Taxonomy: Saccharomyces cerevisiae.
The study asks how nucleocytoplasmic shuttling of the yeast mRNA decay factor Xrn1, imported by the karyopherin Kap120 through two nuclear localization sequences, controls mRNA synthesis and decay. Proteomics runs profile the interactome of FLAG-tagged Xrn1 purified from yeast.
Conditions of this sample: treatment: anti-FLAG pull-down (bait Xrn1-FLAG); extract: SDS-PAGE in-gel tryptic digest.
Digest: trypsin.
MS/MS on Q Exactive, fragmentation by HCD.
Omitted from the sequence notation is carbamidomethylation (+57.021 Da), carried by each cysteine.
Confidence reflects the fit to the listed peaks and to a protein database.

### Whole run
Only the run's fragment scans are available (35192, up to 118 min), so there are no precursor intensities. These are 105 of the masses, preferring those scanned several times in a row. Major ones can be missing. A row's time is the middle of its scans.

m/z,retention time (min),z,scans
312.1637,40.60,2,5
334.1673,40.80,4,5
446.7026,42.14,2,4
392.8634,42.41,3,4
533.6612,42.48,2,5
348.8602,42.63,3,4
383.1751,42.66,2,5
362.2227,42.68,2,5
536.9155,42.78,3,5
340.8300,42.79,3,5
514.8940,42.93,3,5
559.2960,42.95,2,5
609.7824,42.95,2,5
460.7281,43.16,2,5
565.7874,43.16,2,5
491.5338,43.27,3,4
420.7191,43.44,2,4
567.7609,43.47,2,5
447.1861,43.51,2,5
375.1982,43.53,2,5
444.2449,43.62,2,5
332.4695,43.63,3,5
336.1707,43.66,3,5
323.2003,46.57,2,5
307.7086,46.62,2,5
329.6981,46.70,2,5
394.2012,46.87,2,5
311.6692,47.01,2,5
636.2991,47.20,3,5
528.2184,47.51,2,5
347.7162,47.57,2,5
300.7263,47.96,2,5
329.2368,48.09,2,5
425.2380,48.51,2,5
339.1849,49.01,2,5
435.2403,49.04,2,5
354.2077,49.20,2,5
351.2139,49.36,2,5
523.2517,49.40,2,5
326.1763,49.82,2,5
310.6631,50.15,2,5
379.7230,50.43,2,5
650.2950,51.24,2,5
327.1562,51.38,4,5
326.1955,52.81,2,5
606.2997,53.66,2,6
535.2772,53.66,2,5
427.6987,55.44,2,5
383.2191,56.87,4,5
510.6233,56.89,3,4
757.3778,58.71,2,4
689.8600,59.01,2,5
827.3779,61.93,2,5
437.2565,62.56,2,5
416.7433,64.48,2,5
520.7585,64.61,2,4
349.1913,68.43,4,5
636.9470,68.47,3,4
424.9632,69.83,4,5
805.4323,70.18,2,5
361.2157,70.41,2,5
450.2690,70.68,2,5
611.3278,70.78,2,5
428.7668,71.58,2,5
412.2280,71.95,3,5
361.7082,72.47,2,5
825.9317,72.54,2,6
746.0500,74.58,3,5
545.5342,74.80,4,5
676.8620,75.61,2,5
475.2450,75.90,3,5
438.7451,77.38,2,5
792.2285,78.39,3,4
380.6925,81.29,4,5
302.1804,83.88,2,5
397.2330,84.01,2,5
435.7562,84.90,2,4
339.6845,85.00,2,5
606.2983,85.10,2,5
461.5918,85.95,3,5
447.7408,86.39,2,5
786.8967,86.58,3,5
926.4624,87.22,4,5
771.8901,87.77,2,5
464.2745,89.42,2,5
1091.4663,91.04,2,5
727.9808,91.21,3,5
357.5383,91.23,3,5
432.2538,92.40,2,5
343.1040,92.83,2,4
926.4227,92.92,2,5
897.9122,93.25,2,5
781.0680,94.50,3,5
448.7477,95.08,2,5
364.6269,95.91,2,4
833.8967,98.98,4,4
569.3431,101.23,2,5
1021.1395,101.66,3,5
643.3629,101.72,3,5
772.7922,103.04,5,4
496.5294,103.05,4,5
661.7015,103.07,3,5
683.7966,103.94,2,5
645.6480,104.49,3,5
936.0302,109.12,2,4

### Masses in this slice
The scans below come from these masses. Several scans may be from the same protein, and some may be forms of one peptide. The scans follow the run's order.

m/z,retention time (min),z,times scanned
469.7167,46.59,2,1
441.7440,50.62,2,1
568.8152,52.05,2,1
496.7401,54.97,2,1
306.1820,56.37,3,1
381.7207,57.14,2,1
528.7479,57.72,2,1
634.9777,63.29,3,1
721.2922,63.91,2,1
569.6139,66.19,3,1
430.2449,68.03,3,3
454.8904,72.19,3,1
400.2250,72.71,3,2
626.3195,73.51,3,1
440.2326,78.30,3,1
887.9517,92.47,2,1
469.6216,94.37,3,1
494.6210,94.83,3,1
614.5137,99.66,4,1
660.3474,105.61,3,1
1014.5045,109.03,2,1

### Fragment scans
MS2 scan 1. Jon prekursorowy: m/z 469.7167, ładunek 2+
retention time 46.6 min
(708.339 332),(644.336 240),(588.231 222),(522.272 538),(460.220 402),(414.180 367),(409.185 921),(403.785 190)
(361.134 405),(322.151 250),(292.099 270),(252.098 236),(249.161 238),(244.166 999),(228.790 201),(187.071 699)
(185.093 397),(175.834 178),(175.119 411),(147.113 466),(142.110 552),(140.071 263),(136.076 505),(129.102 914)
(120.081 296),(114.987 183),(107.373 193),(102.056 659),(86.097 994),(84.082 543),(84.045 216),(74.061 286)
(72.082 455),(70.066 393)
Rank 1: ETGEISM(+15.99)R
Match probability: 99%
Not ruled out: none found
From: Ribosome biogenesis protein SSF1 (SSF1, P38789) (or a close relative)
Assignments:
  175.119 y1
  322.151 y2
  409.185 y3
  522.272 y4
  708.339 y6
  644.336 y6-CH4SO
  102.056 a1
  74.061 Imm-T
  84.045 Imm-E-H2O
  86.097 Imm-L/I

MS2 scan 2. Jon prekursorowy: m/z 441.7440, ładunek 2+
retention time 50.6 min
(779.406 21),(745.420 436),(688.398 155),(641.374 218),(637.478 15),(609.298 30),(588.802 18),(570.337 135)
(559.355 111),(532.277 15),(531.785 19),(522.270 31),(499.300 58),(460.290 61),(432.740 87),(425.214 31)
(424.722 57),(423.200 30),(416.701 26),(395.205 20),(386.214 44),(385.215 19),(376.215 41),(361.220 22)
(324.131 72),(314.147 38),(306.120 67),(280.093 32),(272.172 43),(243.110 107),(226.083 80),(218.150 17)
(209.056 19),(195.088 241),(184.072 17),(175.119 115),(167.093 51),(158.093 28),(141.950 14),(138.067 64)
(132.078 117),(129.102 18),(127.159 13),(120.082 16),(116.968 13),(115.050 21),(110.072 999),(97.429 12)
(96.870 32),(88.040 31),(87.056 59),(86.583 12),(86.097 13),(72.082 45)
Rank 1: HGEVVSVR
Match probability: 99%
Not ruled out: none found
From: Nuclear localization sequence-binding protein (NSR1, P27476)
Assignments:
  175.119 y1
  361.220 y3
  460.290 y4
  559.355 y5
  688.398 y6
  745.420 y7
  195.088 b2
  324.131 b3
  423.200 b4
  522.270 b5
  609.298 b6
  158.093 y1-NH3
  306.120 b3-H2O
  167.093 a2
  395.205 a4
  432.740 precursor-H2O 2+
  72.082 Imm-V
  110.072 Imm-H

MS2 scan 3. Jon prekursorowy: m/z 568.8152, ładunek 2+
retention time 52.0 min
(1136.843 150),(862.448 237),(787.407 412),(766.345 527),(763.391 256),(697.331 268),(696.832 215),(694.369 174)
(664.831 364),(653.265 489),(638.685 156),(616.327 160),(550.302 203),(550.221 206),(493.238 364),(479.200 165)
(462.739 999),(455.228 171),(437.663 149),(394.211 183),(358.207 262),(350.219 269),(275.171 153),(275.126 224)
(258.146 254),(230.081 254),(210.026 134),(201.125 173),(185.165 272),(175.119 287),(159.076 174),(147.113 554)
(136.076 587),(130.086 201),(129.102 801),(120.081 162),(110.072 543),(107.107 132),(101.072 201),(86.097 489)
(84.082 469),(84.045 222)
Rank 1: VLHHEFVQK
Match probability: 99%
Not ruled out: none found
From: Ribosome biogenesis protein SSF1 (SSF1, P38789) (or a close relative)
Assignments:
  147.113 y1
  275.171 y2
  787.407 y6
  394.211 y6 2+
  462.739 y7 2+
  350.219 b3
  616.327 b5
  763.391 b6
  862.448 b7
  129.102 y1-H2O
  130.086 y1-NH3
  258.146 y2-NH3
  185.165 a2
  275.126 internal HH
  84.045 Imm-E-H2O
  84.082 Imm-K-NH3
  86.097 Imm-L/I
  101.072 Imm-Q
  110.072 Imm-H
  120.081 Imm-F

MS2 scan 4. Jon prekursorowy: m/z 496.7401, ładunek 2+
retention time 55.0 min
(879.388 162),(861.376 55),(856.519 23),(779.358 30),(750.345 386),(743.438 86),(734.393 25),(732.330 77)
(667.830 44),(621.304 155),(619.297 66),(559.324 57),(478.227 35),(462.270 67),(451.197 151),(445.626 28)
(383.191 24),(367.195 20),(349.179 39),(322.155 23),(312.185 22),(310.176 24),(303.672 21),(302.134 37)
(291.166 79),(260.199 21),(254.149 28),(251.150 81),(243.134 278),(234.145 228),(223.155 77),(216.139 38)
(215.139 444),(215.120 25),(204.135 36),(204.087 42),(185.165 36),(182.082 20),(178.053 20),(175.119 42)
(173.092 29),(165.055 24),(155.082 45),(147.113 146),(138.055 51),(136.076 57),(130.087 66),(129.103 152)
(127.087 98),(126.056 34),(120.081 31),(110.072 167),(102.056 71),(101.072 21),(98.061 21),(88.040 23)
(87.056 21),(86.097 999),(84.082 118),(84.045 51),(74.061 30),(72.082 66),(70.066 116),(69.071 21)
Rank 1: IEEGICSGK
Match probability: 99%
Not ruled out: none found
From: Ribosome biogenesis protein SSF1 (SSF1, P38789)
Assignments:
  147.113 y1
  204.135 y2
  291.166 y3
  451.197 y4
  621.304 y6
  750.345 y7
  879.388 y8
  243.134 b2
  129.103 y1-H2O
  130.087 y1-NH3
  732.330 y7-H2O
  861.376 y8-H2O
  215.139 a2
  84.045 Imm-E-H2O
  84.082 Imm-K-NH3
  86.097 Imm-L/I
  102.056 Imm-E

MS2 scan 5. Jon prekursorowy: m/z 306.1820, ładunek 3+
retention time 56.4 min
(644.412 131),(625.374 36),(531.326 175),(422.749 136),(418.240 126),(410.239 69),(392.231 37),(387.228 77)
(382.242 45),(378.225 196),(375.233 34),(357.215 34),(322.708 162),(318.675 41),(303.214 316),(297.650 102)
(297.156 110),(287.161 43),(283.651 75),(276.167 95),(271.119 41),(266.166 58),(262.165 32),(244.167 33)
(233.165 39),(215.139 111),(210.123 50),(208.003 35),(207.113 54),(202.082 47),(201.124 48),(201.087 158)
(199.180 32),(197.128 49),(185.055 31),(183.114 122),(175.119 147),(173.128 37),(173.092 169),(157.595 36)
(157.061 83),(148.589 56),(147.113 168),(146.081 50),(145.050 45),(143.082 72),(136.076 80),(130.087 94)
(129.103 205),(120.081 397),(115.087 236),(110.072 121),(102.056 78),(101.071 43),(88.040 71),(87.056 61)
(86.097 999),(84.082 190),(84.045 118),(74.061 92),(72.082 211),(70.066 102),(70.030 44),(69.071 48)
Rank 1: AAELLDKR picked at isotope +1
Match probability: 99%
Not ruled out: none found
From: Exosome complex exonuclease DIS3 (DIS3, Q08162)
Assignments:
  175.119 y1
  303.214 y2
  418.240 y3
  531.326 y4
  266.166 y4 2+
  644.412 y5
  322.708 y5 2+
  387.228 y6 2+
  422.749 y7 2+
  143.082 b2
  378.225 y6-H2O 2+
  115.087 a2
  173.092 internal AE-CO
  201.087 internal AE
  357.215 internal LDK
  84.045 Imm-E-H2O
  84.082 Imm-K-NH3
  86.097 Imm-L/I
  88.040 Imm-D
  102.056 Imm-E

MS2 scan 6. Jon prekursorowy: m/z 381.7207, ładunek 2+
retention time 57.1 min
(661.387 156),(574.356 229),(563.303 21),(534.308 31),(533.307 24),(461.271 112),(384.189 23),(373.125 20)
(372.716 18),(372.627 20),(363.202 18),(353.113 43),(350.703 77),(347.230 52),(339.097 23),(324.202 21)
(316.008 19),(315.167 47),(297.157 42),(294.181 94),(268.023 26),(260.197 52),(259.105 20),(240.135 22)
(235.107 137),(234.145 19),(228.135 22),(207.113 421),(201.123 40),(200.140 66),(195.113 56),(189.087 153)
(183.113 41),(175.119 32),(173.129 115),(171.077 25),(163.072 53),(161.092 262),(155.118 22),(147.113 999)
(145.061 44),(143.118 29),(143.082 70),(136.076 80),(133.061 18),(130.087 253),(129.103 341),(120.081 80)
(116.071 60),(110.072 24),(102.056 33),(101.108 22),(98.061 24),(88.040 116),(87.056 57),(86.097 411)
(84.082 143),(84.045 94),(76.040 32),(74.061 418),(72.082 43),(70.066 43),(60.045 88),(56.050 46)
Rank 1: TSLNSIK
Match probability: 98%
Not ruled out: none found
From: Ribosome biogenesis protein SSF1 (SSF1, P38789) (or a close relative)
Assignments:
  147.113 y1
  260.197 y2
  347.230 y3
  461.271 y4
  574.356 y5
  661.387 y6
  189.087 b2
  129.103 y1-H2O
  130.087 y1-NH3
  171.077 b2-H2O
  74.061 a1
  161.092 a2
  372.716 precursor-H2O 2+
  173.129 internal SL-CO
  183.113 internal SL-H2O
  200.140 internal LN-CO
  201.123 internal SL
  228.135 internal LN
  297.157 internal SLN-H2O
  315.167 internal SLN
  60.045 Imm-S
  84.082 Imm-K-NH3
  86.097 Imm-L/I
  87.056 Imm-N
  101.108 Imm-K

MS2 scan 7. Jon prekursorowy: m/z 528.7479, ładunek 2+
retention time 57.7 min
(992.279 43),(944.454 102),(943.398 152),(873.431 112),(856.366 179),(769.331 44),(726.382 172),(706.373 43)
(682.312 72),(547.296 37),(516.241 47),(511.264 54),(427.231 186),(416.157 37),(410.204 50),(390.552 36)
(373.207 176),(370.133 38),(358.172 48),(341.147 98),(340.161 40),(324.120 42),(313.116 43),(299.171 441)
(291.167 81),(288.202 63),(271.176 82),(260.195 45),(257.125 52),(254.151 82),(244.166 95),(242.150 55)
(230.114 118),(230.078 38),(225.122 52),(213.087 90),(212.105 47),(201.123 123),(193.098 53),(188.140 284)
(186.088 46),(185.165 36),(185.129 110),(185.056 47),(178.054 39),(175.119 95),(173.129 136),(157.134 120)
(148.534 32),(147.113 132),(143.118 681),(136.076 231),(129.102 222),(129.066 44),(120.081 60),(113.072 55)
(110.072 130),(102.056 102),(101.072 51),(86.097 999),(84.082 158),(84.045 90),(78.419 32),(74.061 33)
Rank 1: ISSSEDFSGK
Match probability: 99%
Not ruled out: none found
From: AP-2 complex subunit alpha (APL3, P38065)
Assignments:
  147.113 y1
  291.167 y3
  682.312 y6
  769.331 y7
  856.366 y8
  943.398 y9
  201.123 b2
  129.102 y1-H2O
  173.129 a2
  84.045 Imm-E-H2O
  84.082 Imm-K-NH3
  86.097 Imm-L/I
  102.056 Imm-E
  120.081 Imm-F

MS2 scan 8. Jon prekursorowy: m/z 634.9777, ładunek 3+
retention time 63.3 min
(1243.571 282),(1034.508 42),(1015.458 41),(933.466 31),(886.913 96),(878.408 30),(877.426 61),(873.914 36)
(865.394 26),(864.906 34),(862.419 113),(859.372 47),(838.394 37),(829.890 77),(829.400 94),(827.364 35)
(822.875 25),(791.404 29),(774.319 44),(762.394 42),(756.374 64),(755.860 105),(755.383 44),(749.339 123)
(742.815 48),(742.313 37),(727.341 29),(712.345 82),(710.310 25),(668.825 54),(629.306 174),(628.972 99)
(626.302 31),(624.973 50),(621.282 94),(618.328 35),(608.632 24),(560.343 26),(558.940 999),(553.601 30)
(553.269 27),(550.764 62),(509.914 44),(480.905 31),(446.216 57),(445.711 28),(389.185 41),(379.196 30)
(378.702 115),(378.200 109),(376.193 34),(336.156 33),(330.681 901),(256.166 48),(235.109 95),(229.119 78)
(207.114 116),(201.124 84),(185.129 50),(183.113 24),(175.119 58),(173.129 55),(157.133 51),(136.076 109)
Rank 1: LDFSSPRPNNDGGR(+14.02)GGSR
Match probability: 35%
Not ruled out: something else, probability 65%
From: Nuclear localization sequence-binding protein (NSR1, P27476), if the peptide is right
Assignments:
  175.119 y1
  330.681 y7 2+
  550.764 y11 2+
  509.914 y15 3+
  558.940 y16 3+
  229.119 b2
  1243.571 b11
  864.906 b17 2+
  668.825 y13-NH3 2+
  712.345 y14-NH3 2+
  829.400 y16-NH3 2+
  886.913 y17-NH3 2+
  755.860 b14-NH3 2+
  201.124 a2
  628.972 precursor-H2O 3+
  629.306 precursor-NH3 3+

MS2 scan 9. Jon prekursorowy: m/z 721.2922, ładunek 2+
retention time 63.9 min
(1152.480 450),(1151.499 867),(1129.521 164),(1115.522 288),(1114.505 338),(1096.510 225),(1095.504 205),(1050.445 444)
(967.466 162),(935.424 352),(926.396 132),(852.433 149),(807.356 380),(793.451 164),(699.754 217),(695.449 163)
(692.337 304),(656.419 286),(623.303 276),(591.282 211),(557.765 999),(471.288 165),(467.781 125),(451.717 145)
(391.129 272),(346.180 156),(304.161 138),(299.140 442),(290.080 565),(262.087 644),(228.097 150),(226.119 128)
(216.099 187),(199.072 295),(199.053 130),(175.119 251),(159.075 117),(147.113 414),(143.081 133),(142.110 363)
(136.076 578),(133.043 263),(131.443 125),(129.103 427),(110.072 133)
Rank 1: CETDQDTTWER picked at isotope +1
Match probability: 99%
Not ruled out: none found
From: Uncharacterized protein YDR514C (YDR514C, Q04408)
Assignments:
  175.119 y1
  304.161 y2
  591.282 y4
  692.337 y5
  807.356 y6
  935.424 y7
  1050.445 y8
  1151.499 y9
  290.080 b2
  391.129 b3
  133.043 a1
  262.087 a2

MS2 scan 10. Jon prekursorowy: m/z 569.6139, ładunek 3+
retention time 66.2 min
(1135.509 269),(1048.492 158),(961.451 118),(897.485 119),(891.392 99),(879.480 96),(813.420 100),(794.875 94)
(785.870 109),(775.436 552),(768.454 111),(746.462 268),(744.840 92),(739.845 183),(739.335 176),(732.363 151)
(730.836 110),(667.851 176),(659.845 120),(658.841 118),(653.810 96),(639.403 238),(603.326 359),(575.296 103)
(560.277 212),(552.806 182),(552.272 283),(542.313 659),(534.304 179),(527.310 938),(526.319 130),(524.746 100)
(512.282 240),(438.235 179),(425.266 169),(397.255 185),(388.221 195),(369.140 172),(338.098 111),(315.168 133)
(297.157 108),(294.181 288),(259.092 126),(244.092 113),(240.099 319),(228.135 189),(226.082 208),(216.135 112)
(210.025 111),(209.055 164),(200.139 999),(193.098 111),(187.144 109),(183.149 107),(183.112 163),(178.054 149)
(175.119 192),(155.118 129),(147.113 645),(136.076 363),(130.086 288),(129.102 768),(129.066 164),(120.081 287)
Rank 1: ENEETNSKPEVGFVK
Match probability: 90%
Not ruled out: none found
From: Nucleoporin NUP133 (NUP133, P36161)
Assignments:
  147.113 y1
  775.436 y7
  388.221 y7 2+
  552.806 y10 2+
  603.326 y11 2+
  667.851 y12 2+
  244.092 b2
  129.102 y1-H2O
  130.086 y1-NH3
  658.841 y12-H2O 2+
  226.082 b2-H2O
  120.081 Imm-F

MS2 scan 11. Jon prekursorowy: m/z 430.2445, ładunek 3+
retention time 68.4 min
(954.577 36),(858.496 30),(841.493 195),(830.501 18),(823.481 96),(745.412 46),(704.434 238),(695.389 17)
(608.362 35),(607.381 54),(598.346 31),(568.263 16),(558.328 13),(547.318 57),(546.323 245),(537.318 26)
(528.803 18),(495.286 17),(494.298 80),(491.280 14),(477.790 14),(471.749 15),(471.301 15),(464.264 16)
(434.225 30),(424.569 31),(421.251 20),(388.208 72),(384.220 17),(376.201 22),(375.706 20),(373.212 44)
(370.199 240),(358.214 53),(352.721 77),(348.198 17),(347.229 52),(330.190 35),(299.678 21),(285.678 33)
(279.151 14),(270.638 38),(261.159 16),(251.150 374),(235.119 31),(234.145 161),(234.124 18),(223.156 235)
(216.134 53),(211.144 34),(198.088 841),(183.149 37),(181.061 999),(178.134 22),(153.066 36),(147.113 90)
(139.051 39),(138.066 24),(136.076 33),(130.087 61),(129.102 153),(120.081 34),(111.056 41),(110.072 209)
Rank 1: not identified

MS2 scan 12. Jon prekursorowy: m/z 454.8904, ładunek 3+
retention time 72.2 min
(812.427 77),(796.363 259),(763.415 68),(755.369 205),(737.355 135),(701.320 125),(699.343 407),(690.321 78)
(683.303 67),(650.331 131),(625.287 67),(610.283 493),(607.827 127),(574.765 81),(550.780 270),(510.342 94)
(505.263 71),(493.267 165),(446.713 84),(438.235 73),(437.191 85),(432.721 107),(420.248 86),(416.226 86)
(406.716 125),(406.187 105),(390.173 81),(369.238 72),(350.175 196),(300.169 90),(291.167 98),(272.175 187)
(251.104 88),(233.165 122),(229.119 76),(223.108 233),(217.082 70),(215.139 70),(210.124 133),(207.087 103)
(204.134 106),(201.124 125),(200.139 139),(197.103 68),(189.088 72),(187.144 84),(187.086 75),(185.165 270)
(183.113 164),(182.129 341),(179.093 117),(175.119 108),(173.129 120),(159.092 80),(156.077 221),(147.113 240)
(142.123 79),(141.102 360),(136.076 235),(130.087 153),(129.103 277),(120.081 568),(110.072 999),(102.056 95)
Rank 1: LTSEEIFHSN(+0.98)GK
Match probability: 75%
Not ruled out: something else, probability 25%
From: Nucleoporin NUP133 (NUP133, P36161), if the peptide is right
Assignments:
  147.113 y1
  204.134 y2
  690.321 y6
  574.765 y10 2+
  625.287 y11 2+
  215.139 b2
  129.103 y1-H2O
  130.087 y1-NH3
  187.144 a2
  102.056 Imm-E
  110.072 Imm-H
  120.081 Imm-F

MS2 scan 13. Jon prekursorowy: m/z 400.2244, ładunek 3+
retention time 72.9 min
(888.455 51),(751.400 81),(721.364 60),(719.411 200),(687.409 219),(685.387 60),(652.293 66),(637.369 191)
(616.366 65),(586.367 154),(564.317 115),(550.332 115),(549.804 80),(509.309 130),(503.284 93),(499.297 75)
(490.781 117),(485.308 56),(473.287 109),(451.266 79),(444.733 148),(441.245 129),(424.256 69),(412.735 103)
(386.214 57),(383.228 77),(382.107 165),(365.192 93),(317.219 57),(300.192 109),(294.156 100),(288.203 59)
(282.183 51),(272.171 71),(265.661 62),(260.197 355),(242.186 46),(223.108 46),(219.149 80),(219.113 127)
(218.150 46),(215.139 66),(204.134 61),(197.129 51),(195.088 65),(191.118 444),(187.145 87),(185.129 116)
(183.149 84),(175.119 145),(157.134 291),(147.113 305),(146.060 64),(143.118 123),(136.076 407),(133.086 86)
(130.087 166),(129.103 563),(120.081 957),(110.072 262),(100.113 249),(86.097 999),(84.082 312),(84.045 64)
Rank 1: AFVGHAIAGDIK
Match probability: 99%
Not ruled out: none found
From: Uncharacterized protein YDR514C (YDR514C, Q04408)
Assignments:
  147.113 y1
  260.197 y2
  503.284 y5
  616.366 y6
  687.409 y7
  412.735 y8 2+
  441.245 y9 2+
  490.781 y10 2+
  564.317 y11 2+
  219.113 b2
  129.103 y1-H2O
  130.087 y1-NH3
  242.186 y2-H2O
  191.118 a2
  157.134 internal AI-CO
  185.129 internal AI
  195.088 internal GH
  294.156 internal VGH
  365.192 internal VGHA
  84.082 Imm-K-NH3
  86.097 Imm-L/I
  110.072 Imm-H
  120.081 Imm-F

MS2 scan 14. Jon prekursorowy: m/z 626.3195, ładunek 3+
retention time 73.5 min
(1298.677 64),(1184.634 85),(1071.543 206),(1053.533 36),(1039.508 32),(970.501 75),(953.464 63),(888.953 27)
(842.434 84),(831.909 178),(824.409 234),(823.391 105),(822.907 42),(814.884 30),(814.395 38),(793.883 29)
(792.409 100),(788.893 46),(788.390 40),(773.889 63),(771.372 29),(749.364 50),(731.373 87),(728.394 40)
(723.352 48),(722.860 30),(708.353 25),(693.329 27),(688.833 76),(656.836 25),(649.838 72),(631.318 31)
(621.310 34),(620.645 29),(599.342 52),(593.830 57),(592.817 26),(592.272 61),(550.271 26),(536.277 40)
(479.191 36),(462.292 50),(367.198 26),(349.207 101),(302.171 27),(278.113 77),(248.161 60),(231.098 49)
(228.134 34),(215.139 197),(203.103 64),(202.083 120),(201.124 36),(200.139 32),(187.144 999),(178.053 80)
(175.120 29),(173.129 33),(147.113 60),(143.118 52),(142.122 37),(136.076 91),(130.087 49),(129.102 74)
Rank 1: TLSNYNLTQNEHLTTK
Match probability: 99%
Not ruled out: none found
From: Nucleoporin NUP133 (NUP133, P36161)
Assignments:
  147.113 y1
  248.161 y2
  349.207 y3
  462.292 y4
  599.342 y5
  728.394 y6
  842.434 y7
  970.501 y8
  1071.543 y9
  536.277 y9 2+
  1184.634 y10
  592.817 y10 2+
  1298.677 y11
  649.838 y11 2+
  731.373 y12 2+
  788.390 y13 2+
  831.909 y14 2+
  215.139 b2
  302.171 b3
  693.329 b6
  129.102 y1-H2O
  130.087 y1-NH3
  953.464 y8-NH3
  1053.533 y9-H2O
  722.860 y12-NH3 2+
  822.907 y14-H2O 2+
  823.391 y14-NH3 2+
  187.144 a2
  620.645 precursor-NH3 3+
  173.129 internal LS-CO
  200.139 internal NL-CO
  201.124 internal LS
  202.083 internal SN
  203.103 internal TT
  228.134 internal NL
  278.113 internal NY
  479.191 internal SNYN
  136.076 Imm-Y
  788.893 y13 2+ M+1

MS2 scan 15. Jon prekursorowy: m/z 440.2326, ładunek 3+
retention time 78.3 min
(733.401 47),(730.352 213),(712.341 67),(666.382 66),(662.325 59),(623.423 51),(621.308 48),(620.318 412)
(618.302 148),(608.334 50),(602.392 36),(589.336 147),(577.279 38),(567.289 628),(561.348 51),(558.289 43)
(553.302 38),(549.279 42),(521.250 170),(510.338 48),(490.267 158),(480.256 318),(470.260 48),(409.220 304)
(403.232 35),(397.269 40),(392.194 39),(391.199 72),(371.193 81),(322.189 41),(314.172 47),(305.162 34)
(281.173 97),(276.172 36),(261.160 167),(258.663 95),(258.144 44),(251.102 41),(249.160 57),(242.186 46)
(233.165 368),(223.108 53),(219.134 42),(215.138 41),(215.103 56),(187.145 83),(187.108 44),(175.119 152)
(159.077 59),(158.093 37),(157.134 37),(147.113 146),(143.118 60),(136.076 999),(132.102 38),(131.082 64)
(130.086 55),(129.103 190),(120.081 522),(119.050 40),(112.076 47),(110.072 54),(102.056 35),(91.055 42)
Rank 1: FKDVVYSASFR
Match probability: 99%
Not ruled out: none found
From: U3 small nucleolar RNA-associated protein 15 (UTP15, Q04305)
Assignments:
  175.119 y1
  322.189 y2
  409.220 y3
  480.256 y4
  567.289 y5
  730.352 y6
  276.172 b2
  391.199 b3
  490.267 b4
  589.336 b5
  158.093 y1-NH3
  305.162 y2-NH3
  392.194 y3-NH3
  549.279 y5-H2O
  712.341 y6-H2O
  131.082 internal SA-CO
  159.077 internal SA
  187.108 internal DV-CO
  215.103 internal DV
  223.108 internal YS-CO
  251.102 internal YS
  314.172 internal DVV
  120.081 Imm-F
  136.076 Imm-Y

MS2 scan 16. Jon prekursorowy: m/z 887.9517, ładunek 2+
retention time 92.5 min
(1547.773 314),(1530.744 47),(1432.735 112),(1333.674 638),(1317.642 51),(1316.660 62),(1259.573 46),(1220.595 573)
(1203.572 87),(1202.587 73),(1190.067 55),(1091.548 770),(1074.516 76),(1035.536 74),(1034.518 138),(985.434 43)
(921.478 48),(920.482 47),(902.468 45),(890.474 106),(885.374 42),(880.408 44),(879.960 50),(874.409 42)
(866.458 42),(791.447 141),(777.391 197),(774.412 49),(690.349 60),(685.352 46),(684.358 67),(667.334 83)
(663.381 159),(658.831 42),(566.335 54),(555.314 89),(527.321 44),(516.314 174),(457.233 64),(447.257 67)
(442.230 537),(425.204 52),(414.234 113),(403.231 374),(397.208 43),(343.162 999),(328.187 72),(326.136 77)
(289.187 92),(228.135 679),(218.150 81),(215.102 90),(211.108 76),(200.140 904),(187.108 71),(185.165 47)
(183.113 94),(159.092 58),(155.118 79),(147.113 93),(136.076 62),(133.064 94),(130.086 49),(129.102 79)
Rank 1: no peptide assigned

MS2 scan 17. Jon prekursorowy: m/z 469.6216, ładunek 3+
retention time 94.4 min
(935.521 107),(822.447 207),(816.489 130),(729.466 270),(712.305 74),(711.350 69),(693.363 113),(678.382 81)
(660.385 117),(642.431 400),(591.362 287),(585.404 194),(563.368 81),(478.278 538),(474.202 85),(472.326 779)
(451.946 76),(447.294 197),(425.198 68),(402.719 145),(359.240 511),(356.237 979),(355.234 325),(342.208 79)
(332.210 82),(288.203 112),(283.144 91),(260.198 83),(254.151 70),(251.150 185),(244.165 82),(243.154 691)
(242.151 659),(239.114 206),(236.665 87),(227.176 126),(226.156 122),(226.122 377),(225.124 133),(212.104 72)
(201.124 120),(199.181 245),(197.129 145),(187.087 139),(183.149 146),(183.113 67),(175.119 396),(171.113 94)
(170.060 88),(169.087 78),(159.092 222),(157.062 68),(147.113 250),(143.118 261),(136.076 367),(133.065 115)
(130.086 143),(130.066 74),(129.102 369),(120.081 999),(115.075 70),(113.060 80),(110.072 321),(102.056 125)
Rank 1: HLVAGLSSGLLAIR
Match probability: 99%
Not ruled out: none found
From: U3 small nucleolar RNA-associated protein 15 (UTP15, Q04305)
Assignments:
  175.119 y1
  288.203 y2
  359.240 y3
  472.326 y4
  236.665 y4 2+
  585.404 y5
  642.431 y6
  729.466 y7
  816.489 y8
  251.150 b2
  478.278 b5
  591.362 b6
  822.447 b9
  935.521 b10
  332.210 b3-H2O
  660.385 b7-H2O
  402.719 b9-H2O 2+
  563.368 a6
  242.151 internal AGL
  355.234 internal GLLA
  110.072 Imm-H

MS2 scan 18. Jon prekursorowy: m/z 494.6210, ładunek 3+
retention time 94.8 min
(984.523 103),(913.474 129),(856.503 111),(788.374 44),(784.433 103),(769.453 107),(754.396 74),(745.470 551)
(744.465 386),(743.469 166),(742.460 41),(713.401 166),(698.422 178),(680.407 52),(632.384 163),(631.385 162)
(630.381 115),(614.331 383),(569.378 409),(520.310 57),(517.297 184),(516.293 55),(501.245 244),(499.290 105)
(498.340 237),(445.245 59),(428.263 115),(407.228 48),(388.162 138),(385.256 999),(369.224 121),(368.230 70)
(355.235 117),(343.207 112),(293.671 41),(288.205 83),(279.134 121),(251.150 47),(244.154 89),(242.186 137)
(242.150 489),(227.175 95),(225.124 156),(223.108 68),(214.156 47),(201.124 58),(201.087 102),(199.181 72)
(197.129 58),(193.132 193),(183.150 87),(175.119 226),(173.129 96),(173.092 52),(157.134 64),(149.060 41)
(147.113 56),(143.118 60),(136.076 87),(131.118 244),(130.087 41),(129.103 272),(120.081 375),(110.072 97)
Rank 1: SYHLIVAEALPLR
Match probability: 99%
Not ruled out: none found
From: Uncharacterized protein YDR514C (YDR514C, Q04408)
Assignments:
  175.119 y1
  288.205 y2
  385.256 y3
  193.132 y3 2+
  498.340 y4
  569.378 y5
  698.422 y6
  769.453 y7
  388.162 b3
  501.245 b4
  614.331 b5
  713.401 b6
  784.433 b7
  913.474 b8
  984.523 b9
  368.230 y3-NH3
  680.407 y6-H2O
  223.108 a2
  173.092 internal AE-CO
  199.181 internal LI-CO
  201.087 internal AE
  227.175 internal LI
  251.150 internal HL
  110.072 Imm-H
  136.076 Imm-Y

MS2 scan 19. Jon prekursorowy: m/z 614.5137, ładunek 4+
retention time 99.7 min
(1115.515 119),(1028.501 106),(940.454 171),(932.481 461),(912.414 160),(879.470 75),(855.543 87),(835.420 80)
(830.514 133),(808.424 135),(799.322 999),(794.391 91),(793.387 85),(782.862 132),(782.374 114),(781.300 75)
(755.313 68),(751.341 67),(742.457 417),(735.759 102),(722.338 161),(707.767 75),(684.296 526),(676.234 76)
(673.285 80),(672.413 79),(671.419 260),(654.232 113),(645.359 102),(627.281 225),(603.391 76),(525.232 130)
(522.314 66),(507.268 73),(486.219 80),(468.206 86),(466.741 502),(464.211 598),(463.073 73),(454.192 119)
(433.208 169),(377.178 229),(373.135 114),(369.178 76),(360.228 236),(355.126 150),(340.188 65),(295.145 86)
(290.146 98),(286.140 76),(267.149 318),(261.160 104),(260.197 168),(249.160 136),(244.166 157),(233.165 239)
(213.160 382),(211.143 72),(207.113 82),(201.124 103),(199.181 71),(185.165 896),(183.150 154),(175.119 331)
Rank 1: no reliable match

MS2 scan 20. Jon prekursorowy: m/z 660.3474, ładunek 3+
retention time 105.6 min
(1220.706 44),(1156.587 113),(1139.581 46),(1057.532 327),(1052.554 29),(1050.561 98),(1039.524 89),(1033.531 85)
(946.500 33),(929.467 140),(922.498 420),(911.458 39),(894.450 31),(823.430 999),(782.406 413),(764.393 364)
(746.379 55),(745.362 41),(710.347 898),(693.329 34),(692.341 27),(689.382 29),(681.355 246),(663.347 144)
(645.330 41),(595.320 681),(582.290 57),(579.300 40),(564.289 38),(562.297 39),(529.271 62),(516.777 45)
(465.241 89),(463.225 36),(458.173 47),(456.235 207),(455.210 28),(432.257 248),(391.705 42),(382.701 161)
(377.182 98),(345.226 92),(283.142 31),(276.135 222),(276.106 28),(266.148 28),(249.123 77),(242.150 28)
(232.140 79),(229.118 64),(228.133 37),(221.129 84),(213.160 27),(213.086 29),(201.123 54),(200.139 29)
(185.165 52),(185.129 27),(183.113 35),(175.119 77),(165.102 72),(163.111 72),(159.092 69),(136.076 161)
Rank 1: TPQGPTVTFQVLDYSLGR
Match probability: 95%
Not ruled out: none found
From: Ribosome biogenesis protein SSF1 (SSF1, P38789) (or a close relative)
Assignments:
  175.119 y1
  232.140 y2
  345.226 y3
  432.257 y4
  595.320 y5
  710.347 y6
  823.430 y7
  922.498 y8
  1050.561 y9
  582.290 b6
  681.355 b7
  782.406 b8
  929.467 b9
  1057.532 b10
  692.341 y6-H2O
  693.329 y6-NH3
  1033.531 y9-NH3
  516.777 y9-H2O 2+
  463.225 b5-H2O
  663.347 b7-H2O
  764.393 b8-H2O
  911.458 b9-H2O
  1039.524 b10-H2O
  1139.581 b11-NH3
  183.113 internal TV-H2O
  185.165 internal VL-CO
  200.139 internal QV-CO
  201.123 internal TV
  213.160 internal VL
  221.129 internal TF-CO
  228.133 internal QV
  229.118 internal LD
  249.123 internal TF
  276.135 internal FQ
  283.142 internal PQG
  377.182 internal TFQ
  136.076 Imm-Y

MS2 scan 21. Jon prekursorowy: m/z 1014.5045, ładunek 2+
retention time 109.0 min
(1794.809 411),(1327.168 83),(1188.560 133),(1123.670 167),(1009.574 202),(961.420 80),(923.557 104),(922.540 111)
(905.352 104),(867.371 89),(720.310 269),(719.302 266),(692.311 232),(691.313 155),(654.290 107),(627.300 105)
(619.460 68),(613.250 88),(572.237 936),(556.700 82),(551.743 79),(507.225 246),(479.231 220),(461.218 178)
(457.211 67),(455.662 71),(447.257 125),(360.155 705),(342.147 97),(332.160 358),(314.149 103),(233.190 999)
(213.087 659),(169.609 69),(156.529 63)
Rank 1: unknown

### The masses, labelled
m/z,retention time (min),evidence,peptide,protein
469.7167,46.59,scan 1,ETGEISM(+15.99)R,SSF1 (or a close relative)
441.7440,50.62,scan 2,HGEVVSVR,NSR1
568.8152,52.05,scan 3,VLHHEFVQK,SSF1 (or a close relative)
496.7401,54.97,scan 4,IEEGICSGK,SSF1
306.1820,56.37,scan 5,AAELLDKR picked at isotope +1,DIS3
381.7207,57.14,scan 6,TSLNSIK,SSF1 (or a close relative)
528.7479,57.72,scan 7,ISSSEDFSGK,APL3
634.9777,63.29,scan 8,LDFSSPRPNNDGGR(+14.02)GGSR (only a guess),"NSR1, if the peptide is right"
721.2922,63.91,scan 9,CETDQDTTWER picked at isotope +1,YDR514C
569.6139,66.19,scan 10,ENEETNSKPEVGFVK,NUP133
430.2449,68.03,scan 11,not assigned,-
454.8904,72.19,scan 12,LTSEEIFHSN(+0.98)GK (uncertain),"NUP133, if the peptide is right"
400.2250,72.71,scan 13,AFVGHAIAGDIK,YDR514C
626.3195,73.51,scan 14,TLSNYNLTQNEHLTTK,NUP133
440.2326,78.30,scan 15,FKDVVYSASFR,UTP15
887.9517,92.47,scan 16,not assigned,-
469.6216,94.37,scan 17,HLVAGLSSGLLAIR,UTP15
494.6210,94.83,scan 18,SYHLIVAEALPLR,YDR514C
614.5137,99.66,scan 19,not assigned,-
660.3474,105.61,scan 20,TPQGPTVTFQVLDYSLGR,SSF1 (or a close relative)
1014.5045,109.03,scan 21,not assigned,-

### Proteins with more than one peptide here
- Scans 1, 3, 4, 6 and 20: 5 peptides of Ribosome biogenesis protein SSF1 (SSF1, P38789). These scans cover residues 101-118, 181-187, 197-204 and 342-359 of its 453 residues. 4 of the peptides could also come from a close relative.
- Scans 9, 13 and 18: 3 peptides of Uncharacterized protein YDR514C (YDR514C, Q04408). These scans cover residues 239-251 and 290-312 of its 483 residues.
- Scans 10 and 14: 2 peptides of Nucleoporin NUP133 (NUP133, P36161). These scans cover residues 481-495 and 617-632 of its 1157 residues. Scan 12 may belong here too.
- Scans 15 and 17: 2 peptides of U3 small nucleolar RNA-associated protein 15 (UTP15, Q04305). These scans cover residues 80-90 and 317-330 of its 513 residues.